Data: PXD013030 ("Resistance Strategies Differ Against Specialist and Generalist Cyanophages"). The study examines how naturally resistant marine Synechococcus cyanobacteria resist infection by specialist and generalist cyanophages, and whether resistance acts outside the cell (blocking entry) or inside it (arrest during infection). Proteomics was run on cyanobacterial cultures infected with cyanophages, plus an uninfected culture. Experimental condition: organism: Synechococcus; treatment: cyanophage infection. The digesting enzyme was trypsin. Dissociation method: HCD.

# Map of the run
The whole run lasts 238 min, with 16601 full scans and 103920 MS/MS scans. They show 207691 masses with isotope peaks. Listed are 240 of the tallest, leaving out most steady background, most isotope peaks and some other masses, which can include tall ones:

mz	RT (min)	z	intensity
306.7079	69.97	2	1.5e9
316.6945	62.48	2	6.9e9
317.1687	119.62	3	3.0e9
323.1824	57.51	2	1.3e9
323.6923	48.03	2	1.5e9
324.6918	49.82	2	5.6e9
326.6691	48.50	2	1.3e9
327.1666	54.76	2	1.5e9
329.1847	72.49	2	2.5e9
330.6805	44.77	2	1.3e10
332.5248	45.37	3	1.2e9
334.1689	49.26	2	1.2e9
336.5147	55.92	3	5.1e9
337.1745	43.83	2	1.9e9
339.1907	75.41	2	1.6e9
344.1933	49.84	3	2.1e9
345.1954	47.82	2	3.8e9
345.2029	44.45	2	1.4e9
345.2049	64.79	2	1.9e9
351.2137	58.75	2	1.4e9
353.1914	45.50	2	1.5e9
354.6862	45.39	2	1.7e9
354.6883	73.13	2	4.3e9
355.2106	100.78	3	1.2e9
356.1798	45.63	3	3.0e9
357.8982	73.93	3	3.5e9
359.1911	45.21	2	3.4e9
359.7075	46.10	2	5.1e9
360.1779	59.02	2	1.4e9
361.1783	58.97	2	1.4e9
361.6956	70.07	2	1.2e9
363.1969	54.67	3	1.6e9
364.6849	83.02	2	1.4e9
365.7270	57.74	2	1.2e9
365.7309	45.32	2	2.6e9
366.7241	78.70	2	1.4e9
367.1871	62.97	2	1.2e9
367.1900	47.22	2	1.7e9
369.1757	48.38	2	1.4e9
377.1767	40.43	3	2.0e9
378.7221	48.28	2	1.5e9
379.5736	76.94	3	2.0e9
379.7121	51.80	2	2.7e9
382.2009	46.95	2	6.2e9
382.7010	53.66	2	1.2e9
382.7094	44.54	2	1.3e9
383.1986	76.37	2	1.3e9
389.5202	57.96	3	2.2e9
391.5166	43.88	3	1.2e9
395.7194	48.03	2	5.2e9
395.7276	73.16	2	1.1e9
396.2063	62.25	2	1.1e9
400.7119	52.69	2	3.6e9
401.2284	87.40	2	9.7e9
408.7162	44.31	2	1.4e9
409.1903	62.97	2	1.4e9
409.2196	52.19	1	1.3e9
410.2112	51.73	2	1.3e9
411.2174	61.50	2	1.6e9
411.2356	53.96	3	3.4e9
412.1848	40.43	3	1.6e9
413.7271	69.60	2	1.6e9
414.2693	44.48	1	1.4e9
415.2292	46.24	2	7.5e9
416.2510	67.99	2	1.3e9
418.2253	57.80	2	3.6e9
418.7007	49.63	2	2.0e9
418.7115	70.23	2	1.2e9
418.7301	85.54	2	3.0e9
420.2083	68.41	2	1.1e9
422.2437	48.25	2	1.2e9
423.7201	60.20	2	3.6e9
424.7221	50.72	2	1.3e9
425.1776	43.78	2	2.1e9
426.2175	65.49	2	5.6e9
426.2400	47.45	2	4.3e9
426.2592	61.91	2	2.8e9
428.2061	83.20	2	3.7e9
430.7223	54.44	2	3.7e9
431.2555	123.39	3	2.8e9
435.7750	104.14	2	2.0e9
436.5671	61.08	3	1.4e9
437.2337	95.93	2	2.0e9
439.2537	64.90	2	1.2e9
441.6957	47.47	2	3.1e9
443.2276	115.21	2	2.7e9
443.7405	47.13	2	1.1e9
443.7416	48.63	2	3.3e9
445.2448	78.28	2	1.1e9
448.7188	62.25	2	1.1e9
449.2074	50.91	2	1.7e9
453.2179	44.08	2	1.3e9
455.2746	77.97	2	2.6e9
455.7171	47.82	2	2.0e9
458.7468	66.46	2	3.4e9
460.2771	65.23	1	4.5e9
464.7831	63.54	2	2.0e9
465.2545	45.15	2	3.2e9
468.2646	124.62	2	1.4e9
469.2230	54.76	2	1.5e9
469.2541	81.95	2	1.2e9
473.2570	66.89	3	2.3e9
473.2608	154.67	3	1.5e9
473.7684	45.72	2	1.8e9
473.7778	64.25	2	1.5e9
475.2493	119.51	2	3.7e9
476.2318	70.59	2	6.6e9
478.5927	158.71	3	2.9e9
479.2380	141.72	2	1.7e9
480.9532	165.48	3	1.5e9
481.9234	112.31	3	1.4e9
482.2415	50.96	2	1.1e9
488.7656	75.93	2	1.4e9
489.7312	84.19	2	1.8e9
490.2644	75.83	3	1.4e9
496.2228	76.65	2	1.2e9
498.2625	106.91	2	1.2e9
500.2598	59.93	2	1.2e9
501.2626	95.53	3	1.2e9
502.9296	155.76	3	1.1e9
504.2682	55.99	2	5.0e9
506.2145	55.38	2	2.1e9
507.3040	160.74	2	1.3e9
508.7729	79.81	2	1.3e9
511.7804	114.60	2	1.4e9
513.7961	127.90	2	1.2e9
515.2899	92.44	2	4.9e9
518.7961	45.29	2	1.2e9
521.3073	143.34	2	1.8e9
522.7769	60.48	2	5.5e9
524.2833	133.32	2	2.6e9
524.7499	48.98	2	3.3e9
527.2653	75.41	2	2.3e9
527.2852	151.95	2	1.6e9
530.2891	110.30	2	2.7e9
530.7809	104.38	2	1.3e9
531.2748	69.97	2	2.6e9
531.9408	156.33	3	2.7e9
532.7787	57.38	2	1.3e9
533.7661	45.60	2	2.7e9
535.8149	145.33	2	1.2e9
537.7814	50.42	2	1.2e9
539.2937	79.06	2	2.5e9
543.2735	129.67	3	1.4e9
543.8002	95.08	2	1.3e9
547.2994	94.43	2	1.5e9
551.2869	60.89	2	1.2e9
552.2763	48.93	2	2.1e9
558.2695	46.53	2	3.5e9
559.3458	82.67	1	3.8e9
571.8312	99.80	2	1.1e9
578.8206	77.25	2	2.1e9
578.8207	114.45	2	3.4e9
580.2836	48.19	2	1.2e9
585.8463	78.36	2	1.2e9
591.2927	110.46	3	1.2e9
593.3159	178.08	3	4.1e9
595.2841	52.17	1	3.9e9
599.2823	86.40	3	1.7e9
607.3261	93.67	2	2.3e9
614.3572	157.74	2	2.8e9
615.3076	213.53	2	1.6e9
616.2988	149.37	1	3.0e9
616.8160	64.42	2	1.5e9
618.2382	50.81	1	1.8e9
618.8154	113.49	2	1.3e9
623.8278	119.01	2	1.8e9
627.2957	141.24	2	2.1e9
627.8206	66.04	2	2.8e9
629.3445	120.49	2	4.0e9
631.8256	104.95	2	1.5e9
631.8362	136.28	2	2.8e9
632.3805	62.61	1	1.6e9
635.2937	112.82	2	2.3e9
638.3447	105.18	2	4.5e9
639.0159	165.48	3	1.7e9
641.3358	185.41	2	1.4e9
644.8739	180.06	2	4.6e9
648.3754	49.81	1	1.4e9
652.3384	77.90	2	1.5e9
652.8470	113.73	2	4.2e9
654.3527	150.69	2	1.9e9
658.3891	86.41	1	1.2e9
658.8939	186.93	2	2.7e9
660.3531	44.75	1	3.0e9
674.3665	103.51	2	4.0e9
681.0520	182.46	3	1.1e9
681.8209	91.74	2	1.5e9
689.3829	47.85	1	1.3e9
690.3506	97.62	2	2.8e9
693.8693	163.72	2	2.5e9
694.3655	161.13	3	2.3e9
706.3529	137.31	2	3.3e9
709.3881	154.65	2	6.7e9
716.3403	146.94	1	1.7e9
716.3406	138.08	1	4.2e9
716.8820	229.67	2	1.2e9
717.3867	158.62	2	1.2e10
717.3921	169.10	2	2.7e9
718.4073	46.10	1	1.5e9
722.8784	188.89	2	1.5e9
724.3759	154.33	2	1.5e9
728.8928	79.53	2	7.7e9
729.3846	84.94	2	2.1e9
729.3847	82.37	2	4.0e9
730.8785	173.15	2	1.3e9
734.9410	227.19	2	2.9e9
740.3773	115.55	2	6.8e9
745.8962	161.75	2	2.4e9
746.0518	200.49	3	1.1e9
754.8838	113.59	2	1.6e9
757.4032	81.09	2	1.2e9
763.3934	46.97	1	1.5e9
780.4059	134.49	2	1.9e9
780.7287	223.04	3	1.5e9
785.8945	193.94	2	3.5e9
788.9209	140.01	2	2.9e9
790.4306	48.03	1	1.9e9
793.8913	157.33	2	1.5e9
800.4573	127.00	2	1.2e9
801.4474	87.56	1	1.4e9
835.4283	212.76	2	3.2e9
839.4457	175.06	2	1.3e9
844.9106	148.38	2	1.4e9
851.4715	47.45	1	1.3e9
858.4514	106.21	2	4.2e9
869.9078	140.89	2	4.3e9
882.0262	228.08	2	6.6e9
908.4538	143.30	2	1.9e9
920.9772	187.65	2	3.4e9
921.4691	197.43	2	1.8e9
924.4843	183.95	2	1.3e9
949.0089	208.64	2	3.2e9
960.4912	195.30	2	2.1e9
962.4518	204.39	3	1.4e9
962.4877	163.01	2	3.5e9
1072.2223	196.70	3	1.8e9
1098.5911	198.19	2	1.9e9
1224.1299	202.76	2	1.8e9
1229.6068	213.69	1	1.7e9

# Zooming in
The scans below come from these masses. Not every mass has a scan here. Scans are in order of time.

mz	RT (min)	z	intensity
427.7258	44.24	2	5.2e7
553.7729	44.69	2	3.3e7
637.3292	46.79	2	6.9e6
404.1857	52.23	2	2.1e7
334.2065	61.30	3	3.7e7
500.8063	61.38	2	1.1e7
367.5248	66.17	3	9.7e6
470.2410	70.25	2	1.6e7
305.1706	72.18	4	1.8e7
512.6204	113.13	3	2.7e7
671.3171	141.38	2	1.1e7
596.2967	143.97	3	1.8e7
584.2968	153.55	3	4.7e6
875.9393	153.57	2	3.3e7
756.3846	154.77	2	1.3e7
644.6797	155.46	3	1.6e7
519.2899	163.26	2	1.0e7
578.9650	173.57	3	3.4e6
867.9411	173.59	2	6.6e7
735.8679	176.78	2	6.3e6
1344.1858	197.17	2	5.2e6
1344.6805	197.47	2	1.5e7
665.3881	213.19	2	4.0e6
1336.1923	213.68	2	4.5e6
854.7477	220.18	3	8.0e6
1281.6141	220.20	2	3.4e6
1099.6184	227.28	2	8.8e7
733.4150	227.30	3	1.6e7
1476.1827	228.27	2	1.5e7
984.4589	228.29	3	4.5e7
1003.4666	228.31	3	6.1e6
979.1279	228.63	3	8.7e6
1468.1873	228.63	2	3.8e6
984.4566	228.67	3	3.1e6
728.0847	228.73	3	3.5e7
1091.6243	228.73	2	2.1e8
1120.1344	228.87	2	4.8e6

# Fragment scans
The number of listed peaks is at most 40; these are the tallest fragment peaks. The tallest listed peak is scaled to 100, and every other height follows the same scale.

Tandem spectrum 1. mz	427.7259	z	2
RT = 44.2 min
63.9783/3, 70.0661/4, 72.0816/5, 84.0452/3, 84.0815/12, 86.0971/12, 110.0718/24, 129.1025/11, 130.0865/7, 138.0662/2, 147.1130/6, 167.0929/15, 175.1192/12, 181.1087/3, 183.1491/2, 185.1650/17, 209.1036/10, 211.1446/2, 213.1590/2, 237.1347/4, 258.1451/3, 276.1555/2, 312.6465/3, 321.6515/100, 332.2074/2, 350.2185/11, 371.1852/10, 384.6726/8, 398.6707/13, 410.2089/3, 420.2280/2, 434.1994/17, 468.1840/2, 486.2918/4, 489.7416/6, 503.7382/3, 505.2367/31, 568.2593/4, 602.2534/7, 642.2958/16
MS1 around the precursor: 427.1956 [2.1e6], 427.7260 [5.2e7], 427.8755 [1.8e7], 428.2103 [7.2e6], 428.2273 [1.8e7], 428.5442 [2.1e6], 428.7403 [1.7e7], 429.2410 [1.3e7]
Assignments:
- 175.1192: y1 +R
- 434.1994: y4 +GSD
- 505.2367: y5 +A
- 642.2958: y6 +H
- 321.6515: y6 2+
- 371.1852: y7 2+ +V
- 213.1590: b2 +LV
- 350.2185: b3 +H
- 312.6465: y6-H2O 2+
- 332.2074: b3-H2O
- 185.1650: a2
- 181.1087: HA-CO internal
- 209.1036: HA internal
- 237.1347: VH internal
- 72.0816: imm(V)
- 86.0971: imm(L/I)
- 110.0718: imm(H)
Shortlist:
1. LVHAGSDR, 90%

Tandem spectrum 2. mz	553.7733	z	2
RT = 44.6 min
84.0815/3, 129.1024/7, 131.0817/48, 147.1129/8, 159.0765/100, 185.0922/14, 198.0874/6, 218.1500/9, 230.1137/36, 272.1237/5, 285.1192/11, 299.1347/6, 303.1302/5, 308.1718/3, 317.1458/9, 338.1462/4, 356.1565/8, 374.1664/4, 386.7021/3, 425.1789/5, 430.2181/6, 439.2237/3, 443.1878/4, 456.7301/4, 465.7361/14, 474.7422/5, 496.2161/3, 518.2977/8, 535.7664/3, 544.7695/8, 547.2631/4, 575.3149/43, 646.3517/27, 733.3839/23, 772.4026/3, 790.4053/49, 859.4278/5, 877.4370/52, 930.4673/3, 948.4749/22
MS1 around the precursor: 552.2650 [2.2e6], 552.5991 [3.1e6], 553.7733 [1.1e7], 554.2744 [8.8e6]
Assignments:
- 147.1129: y1 +K
- 218.1500: y2 +A
- 518.2977: y6
- 575.3149: y7 +G
- 646.3517: y8 +A
- 733.3839: y9 +S
- 790.4053: y10 +G
- 877.4370: y11 +S
- 439.2237: y11 2+
- 948.4749: y12 +A
- 474.7422: y12 2+
- 159.0765: b2 +SA
- 230.1137: b3 +A
- 317.1458: b4 +S
- 374.1664: b5 +G
- 129.1024: y1-H2O
- 772.4026: y10-H2O
- 386.7021: y10-H2O 2+
- 859.4278: y11-H2O
- 430.2181: y11-H2O 2+
- 930.4673: y12-H2O
- 465.7361: y12-H2O 2+
- 299.1347: b4-H2O
- 356.1565: b5-H2O
- 443.1878: b6-H2O
- 131.0817: a2
- 544.7695: parent-H2O 2+
- 303.1302: ASGS internal
- 84.0815: imm(K-NH3)
Shortlist:
1. SAASGSAGGGSVAK, 99%

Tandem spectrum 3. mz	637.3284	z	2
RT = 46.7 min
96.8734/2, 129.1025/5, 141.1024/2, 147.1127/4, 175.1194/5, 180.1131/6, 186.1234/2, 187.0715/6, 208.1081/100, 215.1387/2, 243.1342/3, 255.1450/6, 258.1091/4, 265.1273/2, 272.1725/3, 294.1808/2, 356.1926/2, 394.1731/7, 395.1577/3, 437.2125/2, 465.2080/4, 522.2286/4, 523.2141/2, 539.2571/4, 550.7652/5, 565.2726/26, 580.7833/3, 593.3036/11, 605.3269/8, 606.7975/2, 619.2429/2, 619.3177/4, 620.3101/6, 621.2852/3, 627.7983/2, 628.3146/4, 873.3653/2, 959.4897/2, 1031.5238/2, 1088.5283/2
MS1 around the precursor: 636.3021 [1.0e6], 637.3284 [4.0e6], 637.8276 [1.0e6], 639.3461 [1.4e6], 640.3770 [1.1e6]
Assignments:
- 147.1127: y1 +K
- 1031.5238: y8
- 580.7833: y9 2+ +E
- 243.1342: b2 +IE
- 129.1025: y1-H2O
- 215.1387: a2
- 605.3269: parent-CH4SO 2+
- 628.3146: parent-H2O 2+
Shortlist:
1. IEETM(+15.99)HELKK, 90%

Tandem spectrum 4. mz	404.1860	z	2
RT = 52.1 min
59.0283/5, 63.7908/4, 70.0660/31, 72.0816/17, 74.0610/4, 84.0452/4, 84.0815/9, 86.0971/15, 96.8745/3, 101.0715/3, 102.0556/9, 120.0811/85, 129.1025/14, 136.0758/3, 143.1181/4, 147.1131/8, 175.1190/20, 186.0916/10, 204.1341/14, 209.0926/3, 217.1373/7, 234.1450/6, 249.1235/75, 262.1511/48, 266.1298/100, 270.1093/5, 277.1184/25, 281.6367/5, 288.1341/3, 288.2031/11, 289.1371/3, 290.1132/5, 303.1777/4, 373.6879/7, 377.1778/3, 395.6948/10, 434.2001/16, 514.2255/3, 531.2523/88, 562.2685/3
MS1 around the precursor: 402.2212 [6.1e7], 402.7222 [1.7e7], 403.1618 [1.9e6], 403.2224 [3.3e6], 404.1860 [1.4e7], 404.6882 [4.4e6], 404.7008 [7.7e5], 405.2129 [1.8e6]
Assignments:
- 175.1190: y1 +R
- 262.1511: y2 +S
- 377.1778: y3 +D
- 434.2001: y4 +G
- 531.2523: y5 +P
- 266.1298: y5 2+
- 277.1184: b2 +FE
- 209.0926: y4-NH3 2+
- 514.2255: y5-NH3
- 249.1235: a2
- 270.1093: PGD internal
- 70.0660: imm(P)
- 84.0452: imm(E-H2O)
- 102.0556: imm(E)
- 120.0811: imm(F)
Shortlist:
1. FEPGDSR, 98%

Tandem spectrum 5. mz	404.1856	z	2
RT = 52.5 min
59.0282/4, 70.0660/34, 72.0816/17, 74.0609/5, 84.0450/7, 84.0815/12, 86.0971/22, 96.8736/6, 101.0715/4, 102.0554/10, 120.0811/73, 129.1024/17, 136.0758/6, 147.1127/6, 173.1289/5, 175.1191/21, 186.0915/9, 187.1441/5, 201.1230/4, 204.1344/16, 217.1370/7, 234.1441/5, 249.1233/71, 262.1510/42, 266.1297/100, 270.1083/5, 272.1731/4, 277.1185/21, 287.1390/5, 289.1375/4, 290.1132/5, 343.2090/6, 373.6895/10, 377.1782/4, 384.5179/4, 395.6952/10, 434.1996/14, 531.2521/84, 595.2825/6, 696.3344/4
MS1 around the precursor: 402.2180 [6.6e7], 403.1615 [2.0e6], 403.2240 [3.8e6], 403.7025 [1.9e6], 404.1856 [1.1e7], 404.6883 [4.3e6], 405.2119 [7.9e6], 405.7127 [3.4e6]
Same precursor as scan 4 and at about the same time. The peaks in common include scan 4's b2, y1, y2, y3, y4, y5 and y5 2+.
Assignments:
- 175.1191: y1 +R
- 262.1510: y2 +S
- 377.1782: y3 +D
- 434.1996: y4 +G
- 531.2521: y5 +P
- 266.1297: y5 2+
- 277.1185: b2 +FE
- 249.1233: a2
- 270.1083: PGD internal
- 70.0660: imm(P)
- 84.0450: imm(E-H2O)
- 102.0554: imm(E)
- 120.0811: imm(F)
Shortlist:
1. FEPGDSR, 99%

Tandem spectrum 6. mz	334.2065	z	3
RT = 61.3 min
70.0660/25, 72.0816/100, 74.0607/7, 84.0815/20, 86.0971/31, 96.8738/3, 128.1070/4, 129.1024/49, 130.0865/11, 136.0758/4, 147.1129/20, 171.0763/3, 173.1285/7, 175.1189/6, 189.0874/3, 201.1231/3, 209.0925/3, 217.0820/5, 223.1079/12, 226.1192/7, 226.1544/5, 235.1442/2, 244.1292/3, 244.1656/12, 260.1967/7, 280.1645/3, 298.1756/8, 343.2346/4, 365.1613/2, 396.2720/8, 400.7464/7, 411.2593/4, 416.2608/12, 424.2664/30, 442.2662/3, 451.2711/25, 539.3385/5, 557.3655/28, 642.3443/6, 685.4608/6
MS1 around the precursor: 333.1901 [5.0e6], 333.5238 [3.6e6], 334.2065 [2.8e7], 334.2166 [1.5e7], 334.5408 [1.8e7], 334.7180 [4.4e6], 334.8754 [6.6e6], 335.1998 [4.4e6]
Assignments:
- 147.1129: y1 +K
- 74.0607: y1 2+
- 260.1967: y2 +I
- 557.3655: y5 +PSI
- 685.4608: y6 +K
- 343.2346: y6 2+
- 400.7464: y7 2+ +D
- 451.2711: y8 2+ +T
- 201.1231: b2 +VT
- 129.1024: y1-H2O
- 130.0865: y1-NH3
- 442.2662: y8-H2O 2+
- 173.1285: a2
- 189.0874: TD-CO internal
- 217.0820: TD internal
- 226.1544: KP internal
- 244.1292: DK internal
- 280.1645: PSI-H2O internal
- 298.1756: PSI internal
- 411.2593: PSII internal
- 70.0660: imm(P)
- 72.0816: imm(V)
- 84.0815: imm(K-NH3)
- 86.0971: imm(L/I)
Shortlist:
1. VTDKPSIIK, 90%
2. VTDKPSLIK, 10%

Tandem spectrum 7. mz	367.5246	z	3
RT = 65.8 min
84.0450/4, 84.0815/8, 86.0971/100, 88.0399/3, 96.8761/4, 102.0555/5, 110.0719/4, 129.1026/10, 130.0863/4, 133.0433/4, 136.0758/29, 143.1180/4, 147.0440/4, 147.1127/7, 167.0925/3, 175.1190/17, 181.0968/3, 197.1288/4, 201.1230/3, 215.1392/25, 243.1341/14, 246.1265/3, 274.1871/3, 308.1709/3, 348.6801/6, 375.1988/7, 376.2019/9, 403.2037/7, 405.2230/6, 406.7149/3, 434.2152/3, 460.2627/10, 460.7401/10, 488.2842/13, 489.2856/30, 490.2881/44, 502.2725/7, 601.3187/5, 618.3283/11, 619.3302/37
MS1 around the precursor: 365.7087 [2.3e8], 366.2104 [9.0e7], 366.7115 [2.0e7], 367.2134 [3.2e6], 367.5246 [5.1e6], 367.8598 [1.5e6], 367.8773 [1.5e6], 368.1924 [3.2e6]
Assignments:
- 175.1190: y1 +R
- 403.2037: y4 +GGN
- 502.2725: y5 +V
- 348.6801: y6 2+ +H(+57.02)
- 405.2230: y7 2+ +L
- 460.7401: y8-NH3 2+
- 84.0450: imm(Q-NH3)
- 86.0971: imm(L/I)
- 110.0719: imm(H)
- 136.0758: imm(Y)
Shortlist:
1. YQLH(+57.02)VGGNR, 75%

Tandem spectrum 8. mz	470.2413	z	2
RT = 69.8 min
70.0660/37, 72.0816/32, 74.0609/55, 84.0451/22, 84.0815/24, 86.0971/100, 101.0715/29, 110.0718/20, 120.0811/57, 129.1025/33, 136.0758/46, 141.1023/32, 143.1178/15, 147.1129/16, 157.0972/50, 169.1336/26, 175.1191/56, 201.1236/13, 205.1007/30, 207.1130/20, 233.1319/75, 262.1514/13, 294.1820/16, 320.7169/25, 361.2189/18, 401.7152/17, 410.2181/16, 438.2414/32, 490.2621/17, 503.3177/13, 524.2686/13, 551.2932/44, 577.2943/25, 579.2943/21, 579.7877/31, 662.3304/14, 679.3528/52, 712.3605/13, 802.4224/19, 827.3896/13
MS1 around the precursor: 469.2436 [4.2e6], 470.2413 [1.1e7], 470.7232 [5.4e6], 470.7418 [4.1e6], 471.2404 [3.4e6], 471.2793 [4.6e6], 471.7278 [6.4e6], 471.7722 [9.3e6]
Assignments:
- 175.1191: y1 +R
- 551.2932: y4 +TFQ
- 679.3528: y5 +Q
- 662.3304: y5-NH3
- 233.1319: a2
- 438.2414: parent-CH4SO 2+
- 490.2621: LQTF internal
- 74.0609: imm(T)
- 84.0451: imm(Q-NH3)
- 86.0971: imm(L/I)
- 101.0715: imm(Q)
- 120.0811: imm(F)
Shortlist:
1. M(+15.99)LQTFQR, 98%

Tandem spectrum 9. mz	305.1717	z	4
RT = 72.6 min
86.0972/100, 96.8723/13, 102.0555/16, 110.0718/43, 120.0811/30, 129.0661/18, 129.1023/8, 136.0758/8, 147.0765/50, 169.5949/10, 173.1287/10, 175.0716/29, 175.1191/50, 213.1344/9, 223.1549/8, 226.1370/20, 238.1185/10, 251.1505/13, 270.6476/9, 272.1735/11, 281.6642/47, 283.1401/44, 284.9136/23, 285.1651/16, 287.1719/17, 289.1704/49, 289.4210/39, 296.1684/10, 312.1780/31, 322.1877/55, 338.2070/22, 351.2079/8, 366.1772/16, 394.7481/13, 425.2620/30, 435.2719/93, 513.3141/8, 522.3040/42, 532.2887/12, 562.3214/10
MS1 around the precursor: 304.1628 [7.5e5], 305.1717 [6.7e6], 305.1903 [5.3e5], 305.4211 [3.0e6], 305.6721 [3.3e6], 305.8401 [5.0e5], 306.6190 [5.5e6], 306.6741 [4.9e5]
Assignments:
- 175.1191: y1 +R
- 312.1780: y2 +H
- 425.2620: y3 +I
- 213.1344: y3 2+
- 562.3214: y4 +H
- 281.6642: y4 2+
- 338.2070: y5 2+ +L
- 394.7481: y6 2+ +L
- 283.1401: b3 +KN(-17.03)G
- 366.1772: b4-CH4SO
- 289.1704: parent-CH4SO 4+
- 86.0972: imm(L/I)
- 110.0718: imm(H)
- 289.4210: parent-CH4SO 4+ isotope
Shortlist:
1. KN(-17.03)GM(+15.99)LLHIHR, 65%

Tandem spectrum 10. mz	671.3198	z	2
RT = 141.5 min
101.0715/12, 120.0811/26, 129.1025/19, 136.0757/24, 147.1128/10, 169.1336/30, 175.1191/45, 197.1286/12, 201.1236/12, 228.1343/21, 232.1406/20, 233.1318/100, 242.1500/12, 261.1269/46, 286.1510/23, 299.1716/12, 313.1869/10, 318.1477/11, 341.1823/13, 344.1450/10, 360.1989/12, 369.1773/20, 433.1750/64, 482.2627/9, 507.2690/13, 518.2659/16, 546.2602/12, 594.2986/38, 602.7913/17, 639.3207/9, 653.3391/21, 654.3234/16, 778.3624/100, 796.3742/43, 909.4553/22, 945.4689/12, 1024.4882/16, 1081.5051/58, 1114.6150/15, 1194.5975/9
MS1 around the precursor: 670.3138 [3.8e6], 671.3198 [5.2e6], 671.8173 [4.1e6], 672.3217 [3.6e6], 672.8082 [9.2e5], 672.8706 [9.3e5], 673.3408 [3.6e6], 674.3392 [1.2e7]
Assignments: none
Shortlist: unknown

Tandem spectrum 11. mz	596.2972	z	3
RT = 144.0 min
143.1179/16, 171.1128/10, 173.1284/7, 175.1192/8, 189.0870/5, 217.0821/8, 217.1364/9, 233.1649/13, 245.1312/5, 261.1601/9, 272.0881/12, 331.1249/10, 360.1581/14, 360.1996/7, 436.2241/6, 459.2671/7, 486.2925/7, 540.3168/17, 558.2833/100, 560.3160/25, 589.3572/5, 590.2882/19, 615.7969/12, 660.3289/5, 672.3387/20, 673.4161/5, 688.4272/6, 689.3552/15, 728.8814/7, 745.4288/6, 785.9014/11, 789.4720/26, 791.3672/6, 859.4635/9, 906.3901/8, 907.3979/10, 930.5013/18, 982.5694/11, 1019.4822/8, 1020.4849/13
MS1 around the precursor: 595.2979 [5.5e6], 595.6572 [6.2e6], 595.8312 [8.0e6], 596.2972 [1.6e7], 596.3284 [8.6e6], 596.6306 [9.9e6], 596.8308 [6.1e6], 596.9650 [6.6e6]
Assignments:
- 175.1192: y1 +R
- 436.2241: y7 2+
- 558.2833: y9 2+ +PF
- 615.7969: y10 2+ +D
- 672.3387: y11 2+ +L
- 728.8814: y12 2+ +L
- 785.9014: y13 2+ +N
- 217.0821: b2 +TD
- 331.1249: b3 +N
- 189.0870: a2
- 590.2882: parent-H2O 3+
- 360.1581: DPF internal
Shortlist:
1. TDNLLDPFPEEANRR, 99%

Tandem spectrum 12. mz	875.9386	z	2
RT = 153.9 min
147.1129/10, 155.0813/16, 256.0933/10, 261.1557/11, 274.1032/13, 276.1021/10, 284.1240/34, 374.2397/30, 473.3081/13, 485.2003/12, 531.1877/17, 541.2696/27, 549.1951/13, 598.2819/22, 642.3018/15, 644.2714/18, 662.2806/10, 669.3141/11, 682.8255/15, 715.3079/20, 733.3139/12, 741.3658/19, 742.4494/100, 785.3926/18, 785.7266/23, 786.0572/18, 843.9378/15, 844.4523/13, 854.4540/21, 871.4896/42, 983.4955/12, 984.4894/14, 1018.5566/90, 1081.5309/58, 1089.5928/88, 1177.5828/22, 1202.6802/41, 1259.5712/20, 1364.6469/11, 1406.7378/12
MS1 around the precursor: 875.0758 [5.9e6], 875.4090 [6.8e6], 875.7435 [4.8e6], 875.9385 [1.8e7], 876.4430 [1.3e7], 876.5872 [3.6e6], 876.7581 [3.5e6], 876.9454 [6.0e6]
Assignments:
- 147.1129: y1 +K
- 374.2397: y3 +NI
- 473.3081: y4 +V
- 742.4494: y7 +PAT
- 871.4896: y8 +E
- 1018.5566: y9 +F
- 1089.5928: y10 +A
- 1202.6802: y11 +L
- 1406.7378: y13 +GM(+15.99)
- 274.1032: b3 +GTD
- 549.1951: b6 +AGM(+15.99)
- 662.2806: b7 +L
- 733.3139: b8 +A
- 854.4540: y8-NH3
- 256.0933: b3-H2O
- 485.2003: b6-CH4SO
- 531.1877: b6-H2O
- 598.2819: b7-CH4SO
- 644.2714: b7-H2O
- 715.3079: b8-H2O
- 843.9378: parent-CH4SO 2+
- 276.1021: AGM(+15.99) internal
Shortlist:
1. GTDAGM(+15.99)LAFEPATVNIK, 99%

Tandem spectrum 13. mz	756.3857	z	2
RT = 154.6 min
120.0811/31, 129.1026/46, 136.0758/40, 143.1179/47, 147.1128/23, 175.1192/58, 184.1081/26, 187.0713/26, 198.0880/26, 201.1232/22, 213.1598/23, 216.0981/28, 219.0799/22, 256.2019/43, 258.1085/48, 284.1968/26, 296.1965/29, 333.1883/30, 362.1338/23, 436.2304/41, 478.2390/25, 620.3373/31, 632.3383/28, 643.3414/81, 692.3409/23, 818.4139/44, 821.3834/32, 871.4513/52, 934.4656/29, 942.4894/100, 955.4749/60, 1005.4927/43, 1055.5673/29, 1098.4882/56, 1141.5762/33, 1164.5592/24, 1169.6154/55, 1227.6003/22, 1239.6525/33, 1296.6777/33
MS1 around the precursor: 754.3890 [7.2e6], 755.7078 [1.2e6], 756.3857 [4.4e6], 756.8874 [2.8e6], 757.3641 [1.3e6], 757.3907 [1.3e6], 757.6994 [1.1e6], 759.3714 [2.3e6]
Assignments:
- 175.1192: y1 +R
- 333.1883: y3 +SA
- 632.3383: y6 +LAD
- 818.4139: y7 +W
- 955.4749: y8 +H
- 478.2390: y8 2+
- 1141.5762: y10 +SV
- 187.0713: b2 +DA
- 258.1085: b3 +A
Shortlist:
1. DAALSVHWLADSAR, 99%

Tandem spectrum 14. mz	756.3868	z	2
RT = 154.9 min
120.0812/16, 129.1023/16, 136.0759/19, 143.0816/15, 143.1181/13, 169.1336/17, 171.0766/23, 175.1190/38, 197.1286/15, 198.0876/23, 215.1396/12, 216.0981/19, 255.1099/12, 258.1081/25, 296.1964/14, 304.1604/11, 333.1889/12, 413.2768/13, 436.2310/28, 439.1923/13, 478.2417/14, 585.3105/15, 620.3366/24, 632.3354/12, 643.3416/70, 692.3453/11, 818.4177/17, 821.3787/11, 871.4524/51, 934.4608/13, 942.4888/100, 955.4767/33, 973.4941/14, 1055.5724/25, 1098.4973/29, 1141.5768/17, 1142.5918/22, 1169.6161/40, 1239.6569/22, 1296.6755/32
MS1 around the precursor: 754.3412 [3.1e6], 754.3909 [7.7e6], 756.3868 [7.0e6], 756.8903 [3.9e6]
The same precursor as scan 13 and at about the same time. Recurring here: scan 13's b3, y1, y3, y6, y7, y8, y8 2+ and y10.
Assignments:
- 175.1190: y1 +R
- 333.1889: y3 +SA
- 632.3354: y6 +LAD
- 818.4177: y7 +W
- 955.4767: y8 +H
- 478.2417: y8 2+
- 1141.5768: y10 +SV
- 258.1081: b3 +DAA
Shortlist:
1. DAALSVHWLADSAR, 99%

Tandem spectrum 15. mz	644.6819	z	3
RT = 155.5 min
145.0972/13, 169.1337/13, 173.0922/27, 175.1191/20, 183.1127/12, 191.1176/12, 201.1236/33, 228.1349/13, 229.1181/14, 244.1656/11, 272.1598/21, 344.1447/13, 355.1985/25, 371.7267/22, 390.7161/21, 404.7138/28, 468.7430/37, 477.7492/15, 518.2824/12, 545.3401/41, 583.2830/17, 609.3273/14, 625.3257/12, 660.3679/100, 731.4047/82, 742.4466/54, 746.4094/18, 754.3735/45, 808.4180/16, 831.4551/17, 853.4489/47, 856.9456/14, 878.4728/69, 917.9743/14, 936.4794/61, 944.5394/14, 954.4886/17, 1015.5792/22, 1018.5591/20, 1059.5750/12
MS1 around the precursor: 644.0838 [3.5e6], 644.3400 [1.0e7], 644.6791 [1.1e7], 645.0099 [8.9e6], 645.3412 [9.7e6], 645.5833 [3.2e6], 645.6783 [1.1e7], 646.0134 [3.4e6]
Assignments:
- 175.1191: y1 +R
- 545.3401: y5
- 660.3679: y6 +N(+0.98)
- 731.4047: y7 +A
- 878.4728: y8 +F
- 625.3257: b6
- 754.3735: b7 +E
- 853.4489: b8 +V
- 954.4886: b9 +T
- 936.4794: b9-H2O
- 169.1337: a2
- 145.0972: TA-CO internal
- 173.0922: TA internal
- 183.1127: VT-H2O internal
- 201.1236: VT internal
- 229.1181: EV internal
Shortlist:
1. VPQQTAEVTVFAN(+0.98)GTVIR with an M+1 precursor, 65%

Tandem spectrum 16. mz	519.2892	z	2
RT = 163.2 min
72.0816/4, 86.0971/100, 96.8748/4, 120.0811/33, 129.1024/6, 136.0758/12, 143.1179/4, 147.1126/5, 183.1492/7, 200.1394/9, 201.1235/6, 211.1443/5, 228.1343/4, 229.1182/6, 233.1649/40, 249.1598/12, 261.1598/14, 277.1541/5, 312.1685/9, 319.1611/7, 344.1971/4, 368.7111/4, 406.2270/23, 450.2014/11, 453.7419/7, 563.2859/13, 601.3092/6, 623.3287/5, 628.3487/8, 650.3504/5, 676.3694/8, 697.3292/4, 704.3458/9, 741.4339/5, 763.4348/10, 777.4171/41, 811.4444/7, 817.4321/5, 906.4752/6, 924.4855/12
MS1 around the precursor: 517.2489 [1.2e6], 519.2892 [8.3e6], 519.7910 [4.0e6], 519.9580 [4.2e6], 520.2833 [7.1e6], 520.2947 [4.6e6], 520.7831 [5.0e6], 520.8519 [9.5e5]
Assignments:
- 147.1126: y1 +K
- 319.1611: y3 +GD
- 450.2014: y4 +M
- 563.2859: y5 +L
- 676.3694: y6 +I
- 777.4171: y7 +T
- 924.4855: y8 +F
- 261.1598: b2 +IF
- 129.1024: y1-H2O
- 906.4752: y8-H2O
- 453.7419: y8-H2O 2+
- 344.1971: b3-H2O
- 233.1649: a2
- 86.0971: imm(L/I)
- 120.0811: imm(F)
Shortlist:
1. IFTILMGDK, 99%
Apparently also in the isolation window: TGKPLMIIAEDIEK/3 at m/z 519.96, with b6 628.3487, y6 704.3458, b7 741.4339, y7 817.4321

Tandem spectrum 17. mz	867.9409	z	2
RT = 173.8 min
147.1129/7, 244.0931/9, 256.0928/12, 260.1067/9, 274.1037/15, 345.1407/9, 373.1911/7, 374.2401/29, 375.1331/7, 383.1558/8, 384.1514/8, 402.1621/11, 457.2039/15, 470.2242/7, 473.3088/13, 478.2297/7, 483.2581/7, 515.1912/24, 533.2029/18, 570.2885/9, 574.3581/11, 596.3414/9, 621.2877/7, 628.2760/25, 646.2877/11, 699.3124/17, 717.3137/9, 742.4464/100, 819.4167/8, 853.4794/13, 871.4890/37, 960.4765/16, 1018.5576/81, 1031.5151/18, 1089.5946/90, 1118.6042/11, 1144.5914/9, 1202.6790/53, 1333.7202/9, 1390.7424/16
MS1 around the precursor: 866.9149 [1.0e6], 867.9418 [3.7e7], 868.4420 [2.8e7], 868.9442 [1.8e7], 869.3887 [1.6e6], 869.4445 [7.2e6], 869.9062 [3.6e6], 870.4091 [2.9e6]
Against scan 12, this peptide measures about 16.00 Da lighter. Shared peaks include scan 12's y1, y3, y4, y7, y8, y9, y10 and y11. Shifted by that mass: that scan's b6 to 533.2029, b7 to 646.2877, y13 to 1390.7424.
Assignments:
- 147.1129: y1 +K
- 374.2401: y3 +NI
- 473.3088: y4 +V
- 574.3581: y5 +T
- 742.4464: y7 +PA
- 871.4890: y8 +E
- 1018.5576: y9 +F
- 1089.5946: y10 +A
- 1202.6790: y11 +L
- 1333.7202: y12 +M
- 1390.7424: y13 +G
- 274.1037: b3 +GTD
- 345.1407: b4 +A
- 402.1621: b5 +G
- 533.2029: b6 +M
- 646.2877: b7 +L
- 853.4794: y8-H2O
- 256.0928: b3-H2O
- 384.1514: b5-H2O
- 515.1912: b6-H2O
- 628.2760: b7-H2O
- 699.3124: b8-H2O
- 244.0931: DAG internal
- 260.1067: AGM internal
- 373.1911: AGML internal
- 375.1331: DAGM internal
- 483.2581: PATVN internal
- 596.3414: PATVNI internal
Shortlist:
1. GTDAGMLAFEPATVNIK, 99%

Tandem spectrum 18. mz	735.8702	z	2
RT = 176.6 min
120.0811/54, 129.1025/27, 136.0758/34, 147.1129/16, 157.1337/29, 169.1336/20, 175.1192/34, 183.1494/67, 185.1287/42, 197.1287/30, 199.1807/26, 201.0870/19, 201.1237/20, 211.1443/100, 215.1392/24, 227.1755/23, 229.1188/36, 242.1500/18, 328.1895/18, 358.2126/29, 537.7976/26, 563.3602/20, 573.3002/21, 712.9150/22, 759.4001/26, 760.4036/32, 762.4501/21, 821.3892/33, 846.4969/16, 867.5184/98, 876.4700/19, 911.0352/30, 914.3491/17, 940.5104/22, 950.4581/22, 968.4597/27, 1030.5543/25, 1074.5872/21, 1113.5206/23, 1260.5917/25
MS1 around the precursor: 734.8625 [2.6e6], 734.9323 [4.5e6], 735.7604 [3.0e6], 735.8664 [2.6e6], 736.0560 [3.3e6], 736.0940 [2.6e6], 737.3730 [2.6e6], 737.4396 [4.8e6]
Assignments:
- 147.1129: y1 +K
- 573.3002: y6
- 950.4581: y9 +DYV
- 1113.5206: y10 +Y
- 1260.5917: y11 +F
- 211.1443: b2 +(+26.02)-LA
- 358.2126: b3 +F
- 129.1025: y1-H2O
- 201.1237: y2-NH3
- 183.1494: a2
- 120.0811: imm(F)
- 136.0758: imm(Y)
Shortlist:
1. (+26.02)-LAFYDYVGNSPAK, 35%

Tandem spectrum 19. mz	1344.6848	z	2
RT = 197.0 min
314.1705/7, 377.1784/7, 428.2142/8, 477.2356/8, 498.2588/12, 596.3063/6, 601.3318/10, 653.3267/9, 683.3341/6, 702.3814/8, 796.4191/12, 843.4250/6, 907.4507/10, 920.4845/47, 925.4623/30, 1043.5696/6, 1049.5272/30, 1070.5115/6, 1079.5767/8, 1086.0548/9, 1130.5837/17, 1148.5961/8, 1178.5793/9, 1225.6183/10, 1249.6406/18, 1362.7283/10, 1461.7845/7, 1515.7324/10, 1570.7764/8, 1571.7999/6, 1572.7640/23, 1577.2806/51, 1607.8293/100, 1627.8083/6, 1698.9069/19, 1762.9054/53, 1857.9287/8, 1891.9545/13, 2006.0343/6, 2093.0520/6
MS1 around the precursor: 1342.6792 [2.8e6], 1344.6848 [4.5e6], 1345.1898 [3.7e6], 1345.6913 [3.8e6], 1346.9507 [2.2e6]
Assignments:
- 377.1784: y3 +SDR
- 653.3267: y5 +YI
- 920.4845: y8 +PGL
- 1049.5272: y9 +E
- 1148.5961: y10 +V
- 1249.6406: y11 +T
- 1362.7283: y12 +L
- 1461.7845: y13 +V
- 1762.9054: y16 +PGM(+15.99)
- 1891.9545: y17 +E
- 1130.5837: y21 2+
- 428.2142: b4
- 596.3063: b6 +PA
- 683.3341: b7 +S
- 796.4191: b8 +L
- 925.4623: b9 +E
- 1698.9069: y16-CH4SO
- 907.4507: b9-H2O
- 498.2588: PASLE internal
Shortlist:
1. LGEQPASLEPGM(+15.99)VLTVEPGLYISDR with an M+1 precursor, 65%
2. LGEQPASLEP(+15.99)GMVLTVEPGLYISDR with an M+1 precursor, 35%

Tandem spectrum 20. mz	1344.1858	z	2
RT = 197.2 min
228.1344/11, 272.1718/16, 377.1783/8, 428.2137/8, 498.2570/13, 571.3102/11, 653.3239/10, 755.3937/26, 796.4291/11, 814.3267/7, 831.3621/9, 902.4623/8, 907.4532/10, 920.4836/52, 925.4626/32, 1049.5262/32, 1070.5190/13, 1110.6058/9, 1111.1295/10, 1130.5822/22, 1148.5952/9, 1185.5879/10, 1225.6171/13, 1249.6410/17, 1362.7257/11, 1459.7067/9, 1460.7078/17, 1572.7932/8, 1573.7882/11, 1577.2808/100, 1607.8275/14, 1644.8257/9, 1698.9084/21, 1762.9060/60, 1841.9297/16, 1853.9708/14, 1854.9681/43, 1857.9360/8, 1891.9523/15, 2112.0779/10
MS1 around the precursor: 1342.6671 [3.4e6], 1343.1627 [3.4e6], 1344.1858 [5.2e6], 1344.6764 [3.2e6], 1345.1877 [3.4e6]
Assignments:
- 377.1783: y3 +SDR
- 653.3239: y5 +YI
- 920.4836: y8 +PGL
- 1049.5262: y9 +E
- 1148.5952: y10 +V
- 1249.6410: y11 +T
- 1362.7257: y12 +L
- 1762.9060: y16
- 1891.9523: y17 +E
- 1130.5822: y21 2+
- 428.2137: b4
- 925.4626: b9
- 1698.9084: y16-CH4SO
- 907.4532: b9-H2O
- 498.2570: PASLE internal
Shortlist:
1. LGEQPASLEPGM(+15.99)VLTVEPGLYISDR, 90%

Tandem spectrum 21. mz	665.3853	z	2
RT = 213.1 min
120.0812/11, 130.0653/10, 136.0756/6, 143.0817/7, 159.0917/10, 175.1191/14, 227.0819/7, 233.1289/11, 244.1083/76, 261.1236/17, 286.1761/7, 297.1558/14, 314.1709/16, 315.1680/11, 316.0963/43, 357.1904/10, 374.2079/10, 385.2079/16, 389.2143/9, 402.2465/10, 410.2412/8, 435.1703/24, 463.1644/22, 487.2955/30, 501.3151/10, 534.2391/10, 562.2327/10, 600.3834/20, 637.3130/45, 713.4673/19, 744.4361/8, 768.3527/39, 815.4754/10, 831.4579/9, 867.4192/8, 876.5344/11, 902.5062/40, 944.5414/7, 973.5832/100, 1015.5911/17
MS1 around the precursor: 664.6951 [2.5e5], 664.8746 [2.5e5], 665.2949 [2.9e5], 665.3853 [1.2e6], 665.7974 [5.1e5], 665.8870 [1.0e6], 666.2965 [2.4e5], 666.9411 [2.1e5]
Assignments:
- 175.1191: y1 +R
- 402.2465: y4 +GGL
- 501.3151: y5 +V
- 600.3834: y6 +V
- 713.4673: y7 +I
- 876.5344: y8 +Y
- 973.5832: y9 +P
- 487.2955: y9 2+
- 244.1083: b2 +WG
- 357.1904: b3 +I
- 233.1289: PY-CO internal
- 261.1236: PY internal
- 374.2079: IPY internal
- 136.0756: imm(Y)
- 159.0917: imm(W)
Shortlist:
1. WGIPYIVVGGLR, 90%

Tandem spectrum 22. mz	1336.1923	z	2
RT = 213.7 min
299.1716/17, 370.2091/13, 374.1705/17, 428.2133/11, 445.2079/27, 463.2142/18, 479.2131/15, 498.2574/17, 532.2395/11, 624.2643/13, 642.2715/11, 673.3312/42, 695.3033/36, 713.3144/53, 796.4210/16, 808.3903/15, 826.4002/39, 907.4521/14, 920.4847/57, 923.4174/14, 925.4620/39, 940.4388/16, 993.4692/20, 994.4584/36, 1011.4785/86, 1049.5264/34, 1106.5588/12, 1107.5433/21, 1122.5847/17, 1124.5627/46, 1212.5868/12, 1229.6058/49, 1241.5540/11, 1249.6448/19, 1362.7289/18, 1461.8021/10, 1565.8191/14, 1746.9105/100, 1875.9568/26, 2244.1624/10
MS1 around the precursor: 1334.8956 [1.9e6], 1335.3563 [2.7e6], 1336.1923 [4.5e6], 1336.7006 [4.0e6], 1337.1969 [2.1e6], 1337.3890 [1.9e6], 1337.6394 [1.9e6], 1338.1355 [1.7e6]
Against scan 20, the neutral mass is about 15.99 Da lighter. Recurring here: that scan's b4, b9, y8, y9, y11 and y12. Shifted by that mass, divided by the ion's charge: that scan's y16 to 1746.9105, y17 to 1875.9568, y21 2+ to 1122.5847.
Assignments:
- 920.4847: y8
- 1049.5264: y9 +E
- 1249.6448: y11 +TV
- 1362.7289: y12 +L
- 1461.8021: y13 +V
- 1746.9105: y16 +PGM
- 1875.9568: y17 +E
- 2244.1624: y21
- 1122.5847: y21 2+
- 428.2133: b4
- 796.4210: b8
- 925.4620: b9 +E
- 907.4521: b9-H2O
- 479.2131: YISD internal
- 498.2574: PASLE internal
Shortlist:
1. LGEQPASLEPGMVLTVEPGLYISDR, 90%

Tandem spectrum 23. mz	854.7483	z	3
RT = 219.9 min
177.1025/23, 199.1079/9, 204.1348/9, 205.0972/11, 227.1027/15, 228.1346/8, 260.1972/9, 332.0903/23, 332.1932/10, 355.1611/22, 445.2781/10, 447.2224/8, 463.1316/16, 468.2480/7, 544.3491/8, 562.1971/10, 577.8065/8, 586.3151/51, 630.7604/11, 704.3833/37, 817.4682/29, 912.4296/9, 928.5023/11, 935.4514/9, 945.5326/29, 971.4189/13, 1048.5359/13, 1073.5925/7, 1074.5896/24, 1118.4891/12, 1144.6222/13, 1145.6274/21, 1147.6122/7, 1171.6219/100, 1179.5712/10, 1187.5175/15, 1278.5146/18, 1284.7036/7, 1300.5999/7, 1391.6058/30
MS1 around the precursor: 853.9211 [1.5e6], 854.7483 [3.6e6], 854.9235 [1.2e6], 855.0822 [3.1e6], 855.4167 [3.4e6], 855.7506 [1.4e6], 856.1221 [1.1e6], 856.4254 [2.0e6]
Assignments:
- 260.1972: y2 +LK
- 704.3833: y6
- 817.4682: y7 +I
- 945.5326: y8 +Q
- 1171.6219: y10 +PE
- 586.3151: y10 2+
- 1284.7036: y11 +L
- 1179.5712: y20 2+
- 205.0972: b2 +GF
- 971.4189: b9
- 1118.4891: b10 +F
- 1278.5146: b11 +C(+57.02)
- 1391.6058: b12 +L
- 928.5023: y8-NH3
- 577.8065: y10-NH3 2+
- 630.7604: b11-H2O 2+
- 177.1025: a2
- 199.1079: PE-CO internal
- 227.1027: PE internal
- 355.1611: PEQ internal
- 468.2480: LPEQ internal
Shortlist:
1. GFTQDDAHVFC(+57.02)LPEQISDEILK, 90%

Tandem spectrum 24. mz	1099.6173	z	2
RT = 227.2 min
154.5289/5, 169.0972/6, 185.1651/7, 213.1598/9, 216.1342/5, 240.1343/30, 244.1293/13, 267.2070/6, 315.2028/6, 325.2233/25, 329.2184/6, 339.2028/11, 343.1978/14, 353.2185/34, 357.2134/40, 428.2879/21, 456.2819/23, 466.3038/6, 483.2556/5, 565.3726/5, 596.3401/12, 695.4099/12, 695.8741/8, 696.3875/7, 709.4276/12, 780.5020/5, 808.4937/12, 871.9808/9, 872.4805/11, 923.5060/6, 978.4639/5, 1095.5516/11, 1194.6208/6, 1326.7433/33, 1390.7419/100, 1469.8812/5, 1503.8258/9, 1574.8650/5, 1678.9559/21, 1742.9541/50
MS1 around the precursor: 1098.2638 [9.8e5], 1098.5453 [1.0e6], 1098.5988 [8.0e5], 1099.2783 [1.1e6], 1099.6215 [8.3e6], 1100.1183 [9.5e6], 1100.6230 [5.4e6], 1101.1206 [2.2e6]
Assignments:
- 923.5060: y7
- 1095.5516: y9 +GD
- 1194.6208: y10 +V
- 1390.7419: y12 +PV
- 695.8741: y12 2+
- 1503.8258: y13 +I
- 1574.8650: y14 +A
- 1742.9541: y16 +PA
- 871.9808: y16 2+
- 213.1598: b2 +IV
- 357.2134: b4 +SG
- 456.2819: b5 +V
- 695.4099: b8 +PAA
- 808.4937: b9 +I
- 1326.7433: y12-CH4SO
- 1678.9559: y16-CH4SO
- 339.2028: b4-H2O
- 185.1651: a2
- 329.2184: a4
- 428.2879: a5
- 780.5020: a9
- 169.0972: PA internal
- 240.1343: PAA internal
- 244.1293: VSG internal
- 343.1978: VSGV internal
- 353.2185: PAAI internal
- 872.4805: y16 2+ isotope
Shortlist:
1. IVSGVPAAIPVVGDFM(+15.99)VELLR, 90%

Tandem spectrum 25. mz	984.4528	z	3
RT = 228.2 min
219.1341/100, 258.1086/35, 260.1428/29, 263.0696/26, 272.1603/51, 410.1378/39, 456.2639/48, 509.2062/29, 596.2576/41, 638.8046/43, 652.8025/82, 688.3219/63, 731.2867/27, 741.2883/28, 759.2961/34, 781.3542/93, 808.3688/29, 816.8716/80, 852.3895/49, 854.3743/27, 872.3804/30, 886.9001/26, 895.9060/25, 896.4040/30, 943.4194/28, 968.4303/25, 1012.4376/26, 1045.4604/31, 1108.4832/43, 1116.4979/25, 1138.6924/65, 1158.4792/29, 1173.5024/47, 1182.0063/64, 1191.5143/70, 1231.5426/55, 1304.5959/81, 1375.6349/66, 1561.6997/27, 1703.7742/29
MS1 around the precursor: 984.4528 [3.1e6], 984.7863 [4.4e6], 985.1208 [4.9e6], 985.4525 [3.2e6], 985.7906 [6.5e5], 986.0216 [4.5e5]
Assignments:
- 219.1341: y2 +IS
- 260.1428: b2 +KM
- 456.2639: b4 +PV
- 1191.5143: b11
- 596.2576: b11 2+
- 1304.5959: b12 +I
- 652.8025: b12 2+
- 1375.6349: b13 +A
- 688.3219: b13 2+
- 1561.6997: b15 +GE
- 781.3542: b15 2+
- 816.8716: b16 2+ +A
- 1703.7742: b17 +A
- 852.3895: b17 2+
- 895.9060: b18 2+ +S
- 1108.4832: b21 2+ +YFD
- 1182.0063: b22 2+ +M(+15.99)
- 1231.5426: b23 2+ +V
- 272.1603: y3-H2O
- 1173.5024: b11-H2O
- 886.9001: b18-H2O 2+
- 968.4303: b19-H2O 2+
- 258.1086: AGE internal
- 263.0696: DM(+15.99) internal
- 410.1378: FDM(+15.99) internal
- 509.2062: FDM(+15.99)V internal
- 896.4040: b18 2+ isotope
Shortlist:
1. KMPVTTGDC(+57.02)SNIAGEAASYFDM(+15.99)VISAIS, 90%

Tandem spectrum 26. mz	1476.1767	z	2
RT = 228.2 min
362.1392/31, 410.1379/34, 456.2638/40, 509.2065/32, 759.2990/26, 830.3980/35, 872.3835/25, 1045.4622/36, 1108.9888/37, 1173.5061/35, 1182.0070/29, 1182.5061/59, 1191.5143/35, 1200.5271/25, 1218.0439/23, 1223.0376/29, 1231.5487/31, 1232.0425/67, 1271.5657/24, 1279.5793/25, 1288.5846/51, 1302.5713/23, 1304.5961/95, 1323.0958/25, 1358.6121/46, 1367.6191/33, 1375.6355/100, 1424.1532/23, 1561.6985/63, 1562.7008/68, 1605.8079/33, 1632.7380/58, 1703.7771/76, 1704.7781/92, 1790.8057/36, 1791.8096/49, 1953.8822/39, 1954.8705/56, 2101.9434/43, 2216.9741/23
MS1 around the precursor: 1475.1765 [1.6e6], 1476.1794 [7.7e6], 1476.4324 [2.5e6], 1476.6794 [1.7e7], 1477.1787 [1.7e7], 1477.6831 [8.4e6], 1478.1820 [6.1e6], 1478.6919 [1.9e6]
Same neutral mass as scan 25, at another charge and at about the same time. The peaks in common include that scan's b4, b11, b12, b13, b15, b17, b22 2+ and b23 2+.
Assignments:
- 456.2638: b4
- 1191.5143: b11
- 1304.5961: b12 +I
- 1375.6355: b13 +A
- 1561.6985: b15 +GE
- 1632.7380: b16 +A
- 1703.7771: b17 +A
- 1790.8057: b18 +S
- 1953.8822: b19 +Y
- 1182.0070: b22 2+ +FDM(+15.99)
- 1231.5487: b23 2+ +V
- 1173.5061: b11-H2O
- 1358.6121: b13-NH3
- 362.1392: DM(+15.99)V internal
- 410.1379: FDM(+15.99) internal
- 509.2065: FDM(+15.99)V internal
- 1182.5061: b22 2+ isotope
- 1232.0425: b23 2+ isotope
- 1562.7008: b15 isotope
- 1704.7781: b17 isotope
- 1791.8096: b18 isotope
- 1954.8705: b19 isotope
Shortlist:
1. KMPVTTGDC(+57.02)SNIAGEAASYFDM(+15.99)VISAIS, 90%

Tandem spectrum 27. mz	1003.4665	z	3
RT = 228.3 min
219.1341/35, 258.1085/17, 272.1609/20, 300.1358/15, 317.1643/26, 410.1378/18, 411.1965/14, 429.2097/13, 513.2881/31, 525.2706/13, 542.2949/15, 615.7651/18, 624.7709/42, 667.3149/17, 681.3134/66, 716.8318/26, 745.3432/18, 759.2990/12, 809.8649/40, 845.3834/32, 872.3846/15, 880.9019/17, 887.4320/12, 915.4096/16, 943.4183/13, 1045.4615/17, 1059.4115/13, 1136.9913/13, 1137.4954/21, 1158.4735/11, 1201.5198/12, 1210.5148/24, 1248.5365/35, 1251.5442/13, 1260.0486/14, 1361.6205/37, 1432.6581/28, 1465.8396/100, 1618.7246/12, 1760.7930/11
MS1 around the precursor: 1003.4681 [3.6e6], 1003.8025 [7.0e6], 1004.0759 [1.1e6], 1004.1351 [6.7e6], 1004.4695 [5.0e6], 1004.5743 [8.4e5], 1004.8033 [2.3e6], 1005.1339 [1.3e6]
Relative to scan 26, the neutral mass is about 57.04 Da heavier. Shifted by that mass: that scan's b11 to 1248.5365, b12 to 1361.6205, b13 to 1432.6581, b15 to 1618.7246, b17 to 1760.7930.
Assignments:
- 219.1341: y2 +IS
- 317.1643: b2 +(+57.02)-KM
- 513.2881: b4 +PV
- 887.4320: b8
- 1248.5365: b11 +C(+57.02)SN
- 624.7709: b11 2+
- 1361.6205: b12 +I
- 681.3134: b12 2+
- 1432.6581: b13 +A
- 716.8318: b13 2+
- 745.3432: b14 2+ +G
- 1618.7246: b15 +E
- 809.8649: b15 2+
- 845.3834: b16 2+ +A
- 1760.7930: b17 +A
- 880.9019: b17 2+
- 1136.9913: b21 2+
- 1210.5148: b22 2+ +M(+15.99)
- 1260.0486: b23 2+ +V
- 272.1609: y3-H2O
- 300.1358: b2-NH3
- 615.7651: b11-H2O 2+
- 872.3846: b17-NH3 2+
- 915.4096: b18-H2O 2+
- 1201.5198: b22-H2O 2+
- 1251.5442: b23-NH3 2+
- 258.1085: AGE internal
- 410.1378: FDM(+15.99) internal
- 1137.4954: b21 2+ isotope
Shortlist:
1. (+57.02)-KMPVTTGDC(+57.02)SNIAGEAASYFDM(+15.99)VISAIS, 50%
2. K(+57.02)MPVTTGDC(+57.02)SNIAGEAASYFDM(+15.99)VISAIS, 15%

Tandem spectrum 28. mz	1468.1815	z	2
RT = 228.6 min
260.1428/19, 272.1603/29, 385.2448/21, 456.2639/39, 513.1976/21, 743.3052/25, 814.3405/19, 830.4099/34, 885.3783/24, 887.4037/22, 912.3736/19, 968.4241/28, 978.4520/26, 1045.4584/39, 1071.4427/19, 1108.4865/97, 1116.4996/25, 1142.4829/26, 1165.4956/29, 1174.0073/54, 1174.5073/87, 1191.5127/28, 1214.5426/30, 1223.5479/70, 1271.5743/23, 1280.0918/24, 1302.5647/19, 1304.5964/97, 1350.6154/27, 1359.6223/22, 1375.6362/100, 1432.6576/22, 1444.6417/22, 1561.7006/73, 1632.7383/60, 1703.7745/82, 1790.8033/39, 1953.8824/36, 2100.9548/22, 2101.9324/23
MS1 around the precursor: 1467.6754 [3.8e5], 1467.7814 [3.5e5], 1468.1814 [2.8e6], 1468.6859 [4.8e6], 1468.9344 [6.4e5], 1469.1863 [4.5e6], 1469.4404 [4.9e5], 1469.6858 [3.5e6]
Compared with scan 25, this peptide measures about 15.99 Da lighter. Shared peaks include that scan's b2, b4, b11, b12, b13, b15, b17 and b21 2+. Moved by the same mass, divided by the ion's charge: scan 25's b22 2+ to 1174.0073, b23 2+ to 1223.5479.
Assignments:
- 260.1428: b2 +KM
- 456.2639: b4 +PV
- 830.4099: b8
- 1191.5127: b11 +C(+57.02)SN
- 1304.5964: b12 +I
- 1375.6362: b13 +A
- 1432.6576: b14 +G
- 1561.7006: b15 +E
- 1632.7383: b16 +A
- 1703.7745: b17 +A
- 1790.8033: b18 +S
- 1953.8824: b19 +Y
- 2100.9548: b20 +F
- 1108.4865: b21 2+ +D
- 1174.0073: b22 2+ +M
- 1223.5479: b23 2+ +V
- 1280.0918: b24 2+ +I
- 272.1603: y3-H2O
- 1165.4956: b22-NH3 2+
- 1214.5426: b23-H2O 2+
- 1271.5743: b24-NH3 2+
- 1350.6154: b26-NH3 2+
- 385.2448: ISAI internal
- 513.1976: SYFD internal
- 1174.5073: b22 2+ isotope
Shortlist:
1. KMPVTTGDC(+57.02)SNIAGEAASYFDMVISAIS, 99%

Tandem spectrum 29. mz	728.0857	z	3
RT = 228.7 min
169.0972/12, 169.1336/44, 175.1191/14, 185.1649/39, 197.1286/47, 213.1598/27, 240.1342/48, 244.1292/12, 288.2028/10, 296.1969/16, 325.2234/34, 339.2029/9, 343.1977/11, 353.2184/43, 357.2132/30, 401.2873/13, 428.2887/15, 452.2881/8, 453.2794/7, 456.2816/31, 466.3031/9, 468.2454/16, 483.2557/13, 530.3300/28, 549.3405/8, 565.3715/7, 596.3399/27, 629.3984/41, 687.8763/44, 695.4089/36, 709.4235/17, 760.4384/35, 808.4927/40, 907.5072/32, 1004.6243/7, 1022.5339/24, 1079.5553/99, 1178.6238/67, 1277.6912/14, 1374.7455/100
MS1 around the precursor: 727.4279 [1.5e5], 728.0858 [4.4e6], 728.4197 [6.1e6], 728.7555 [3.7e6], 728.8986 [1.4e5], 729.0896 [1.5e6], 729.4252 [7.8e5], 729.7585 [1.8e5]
Relative to scan 24, this peptide measures about 15.98 Da lighter. Shared peaks include scan 24's b2, b4, b5, b8 and b9. Moved by the same mass, divided by the ion's charge: scan 24's y7 to 907.5072, y9 to 1079.5553, y10 to 1178.6238, y12 to 1374.7455, y12 2+ to 687.8763.
Assignments:
- 175.1191: y1 +R
- 288.2028: y2 +L
- 401.2873: y3 +L
- 530.3300: y4 +E
- 629.3984: y5 +V
- 760.4384: y6 +M
- 907.5072: y7 +F
- 1022.5339: y8 +D
- 1079.5553: y9 +G
- 1178.6238: y10 +V
- 1277.6912: y11 +V
- 1374.7455: y12 +P
- 687.8763: y12 2+
- 213.1598: b2 +IV
- 357.2132: b4 +SG
- 456.2816: b5 +V
- 695.4089: b8 +PAA
- 808.4927: b9 +I
- 339.2029: b4-H2O
- 185.1649: a2
- 428.2887: a5
- 169.0972: PA internal
- 169.1336: VP-CO internal
- 197.1286: VP internal
- 240.1342: PAA internal
- 244.1292: VSG internal
- 296.1969: PVV internal
- 343.1977: VSGV internal
- 353.2184: PAAI internal
- 468.2454: PVVGD internal
- 549.3405: PAAIPV internal
Shortlist:
1. IVSGVPAAIPVVGDFMVELLR, 99%

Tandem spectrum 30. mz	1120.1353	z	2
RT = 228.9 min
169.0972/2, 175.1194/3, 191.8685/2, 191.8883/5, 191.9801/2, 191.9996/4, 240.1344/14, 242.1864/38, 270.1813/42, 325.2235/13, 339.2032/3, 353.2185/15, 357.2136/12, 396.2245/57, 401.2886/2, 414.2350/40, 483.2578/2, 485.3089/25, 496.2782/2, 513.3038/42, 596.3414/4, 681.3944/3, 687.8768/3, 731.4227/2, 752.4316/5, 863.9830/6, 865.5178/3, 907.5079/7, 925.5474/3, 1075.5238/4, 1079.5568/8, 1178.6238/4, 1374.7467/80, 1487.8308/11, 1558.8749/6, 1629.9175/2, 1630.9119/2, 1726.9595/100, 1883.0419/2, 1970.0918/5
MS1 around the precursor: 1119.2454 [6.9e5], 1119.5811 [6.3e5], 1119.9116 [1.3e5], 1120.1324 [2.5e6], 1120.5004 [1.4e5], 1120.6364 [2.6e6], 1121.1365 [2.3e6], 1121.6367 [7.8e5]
Compared with scan 29, the neutral mass is about 57.02 Da heavier. The peaks in common include scan 29's y1, y3, y7, y9, y10, y12 and y12 2+. Shifted by that mass: scan 29's b2 to 270.1813, b4 to 414.2350, b5 to 513.3038, b8 to 752.4316, b9 to 865.5178.
Assignments:
- 175.1194: y1 +R
- 401.2886: y3 +LL
- 907.5079: y7
- 1079.5568: y9 +GD
- 1178.6238: y10 +V
- 1374.7467: y12 +PV
- 687.8768: y12 2+
- 1487.8308: y13 +I
- 1558.8749: y14 +A
- 1629.9175: y15 +A
- 1726.9595: y16 +P
- 863.9830: y16 2+
- 1883.0419: y18 +GV
- 1970.0918: y19 +S
- 270.1813: b2 +(+57.02)-IV
- 357.2136: b3 +S
- 414.2350: b4 +G
- 513.3038: b5 +V
- 681.3944: b7 +PA
- 752.4316: b8 +A
- 865.5178: b9 +I
- 339.2032: b3-H2O
- 396.2245: b4-H2O
- 242.1864: a2
- 485.3089: a5
- 169.0972: PA internal
- 240.1344: PAA internal
- 353.2185: PAAI internal
- 1630.9119: y15 isotope
Shortlist:
1. (+57.02)-IVSGVPAAIPVVGDFMVELLR, 75%

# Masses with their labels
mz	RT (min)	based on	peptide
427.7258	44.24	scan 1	LVHAGSDR
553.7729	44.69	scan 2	SAASGSAGGGSVAK
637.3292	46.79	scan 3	IEETM(+15.99)HELKK
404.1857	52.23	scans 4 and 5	FEPGDSR
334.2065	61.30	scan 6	VTDKPSIIK
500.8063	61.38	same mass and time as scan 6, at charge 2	VTDKPSIIK
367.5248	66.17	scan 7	YQLH(+57.02)VGGNR (uncertain)
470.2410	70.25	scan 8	M(+15.99)LQTFQR
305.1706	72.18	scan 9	KN(-17.03)GM(+15.99)LLHIHR (uncertain)
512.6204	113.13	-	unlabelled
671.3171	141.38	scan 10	unlabelled
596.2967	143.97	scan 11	TDNLLDPFPEEANRR
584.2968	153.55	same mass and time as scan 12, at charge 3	GTDAGM(+15.99)LAFEPATVNIK
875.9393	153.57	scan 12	GTDAGM(+15.99)LAFEPATVNIK
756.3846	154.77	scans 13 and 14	DAALSVHWLADSAR
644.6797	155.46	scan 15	VPQQTAEVTVFAN(+0.98)GTVIR with an M+1 precursor (uncertain)
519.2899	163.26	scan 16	IFTILMGDK
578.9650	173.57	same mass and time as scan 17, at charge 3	GTDAGMLAFEPATVNIK
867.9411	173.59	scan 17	GTDAGMLAFEPATVNIK
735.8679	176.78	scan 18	(+26.02)-LAFYDYVGNSPAK (only a guess)
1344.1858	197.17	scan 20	LGEQPASLEPGM(+15.99)VLTVEPGLYISDR
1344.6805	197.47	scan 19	LGEQPASLEPGM(+15.99)VLTVEPGLYISDR with an M+1 precursor (site uncertain)
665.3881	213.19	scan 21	WGIPYIVVGGLR
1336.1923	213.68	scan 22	LGEQPASLEPGMVLTVEPGLYISDR
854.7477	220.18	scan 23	GFTQDDAHVFC(+57.02)LPEQISDEILK
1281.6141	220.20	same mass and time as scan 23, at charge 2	GFTQDDAHVFC(+57.02)LPEQISDEILK
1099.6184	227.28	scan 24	IVSGVPAAIPVVGDFM(+15.99)VELLR
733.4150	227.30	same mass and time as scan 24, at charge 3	IVSGVPAAIPVVGDFM(+15.99)VELLR
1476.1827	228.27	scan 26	KMPVTTGDC(+57.02)SNIAGEAASYFDM(+15.99)VISAIS
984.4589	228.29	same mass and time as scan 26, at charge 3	KMPVTTGDC(+57.02)SNIAGEAASYFDM(+15.99)VISAIS
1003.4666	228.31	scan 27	(+57.02)-KMPVTTGDC(+57.02)SNIAGEAASYFDM(+15.99)VISAIS (uncertain)
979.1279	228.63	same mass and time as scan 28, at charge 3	KMPVTTGDC(+57.02)SNIAGEAASYFDMVISAIS
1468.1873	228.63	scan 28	KMPVTTGDC(+57.02)SNIAGEAASYFDMVISAIS
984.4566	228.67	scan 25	KMPVTTGDC(+57.02)SNIAGEAASYFDM(+15.99)VISAIS
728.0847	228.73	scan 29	IVSGVPAAIPVVGDFMVELLR
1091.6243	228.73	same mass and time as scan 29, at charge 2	IVSGVPAAIPVVGDFMVELLR
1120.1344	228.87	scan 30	(+57.02)-IVSGVPAAIPVVGDFMVELLR (uncertain)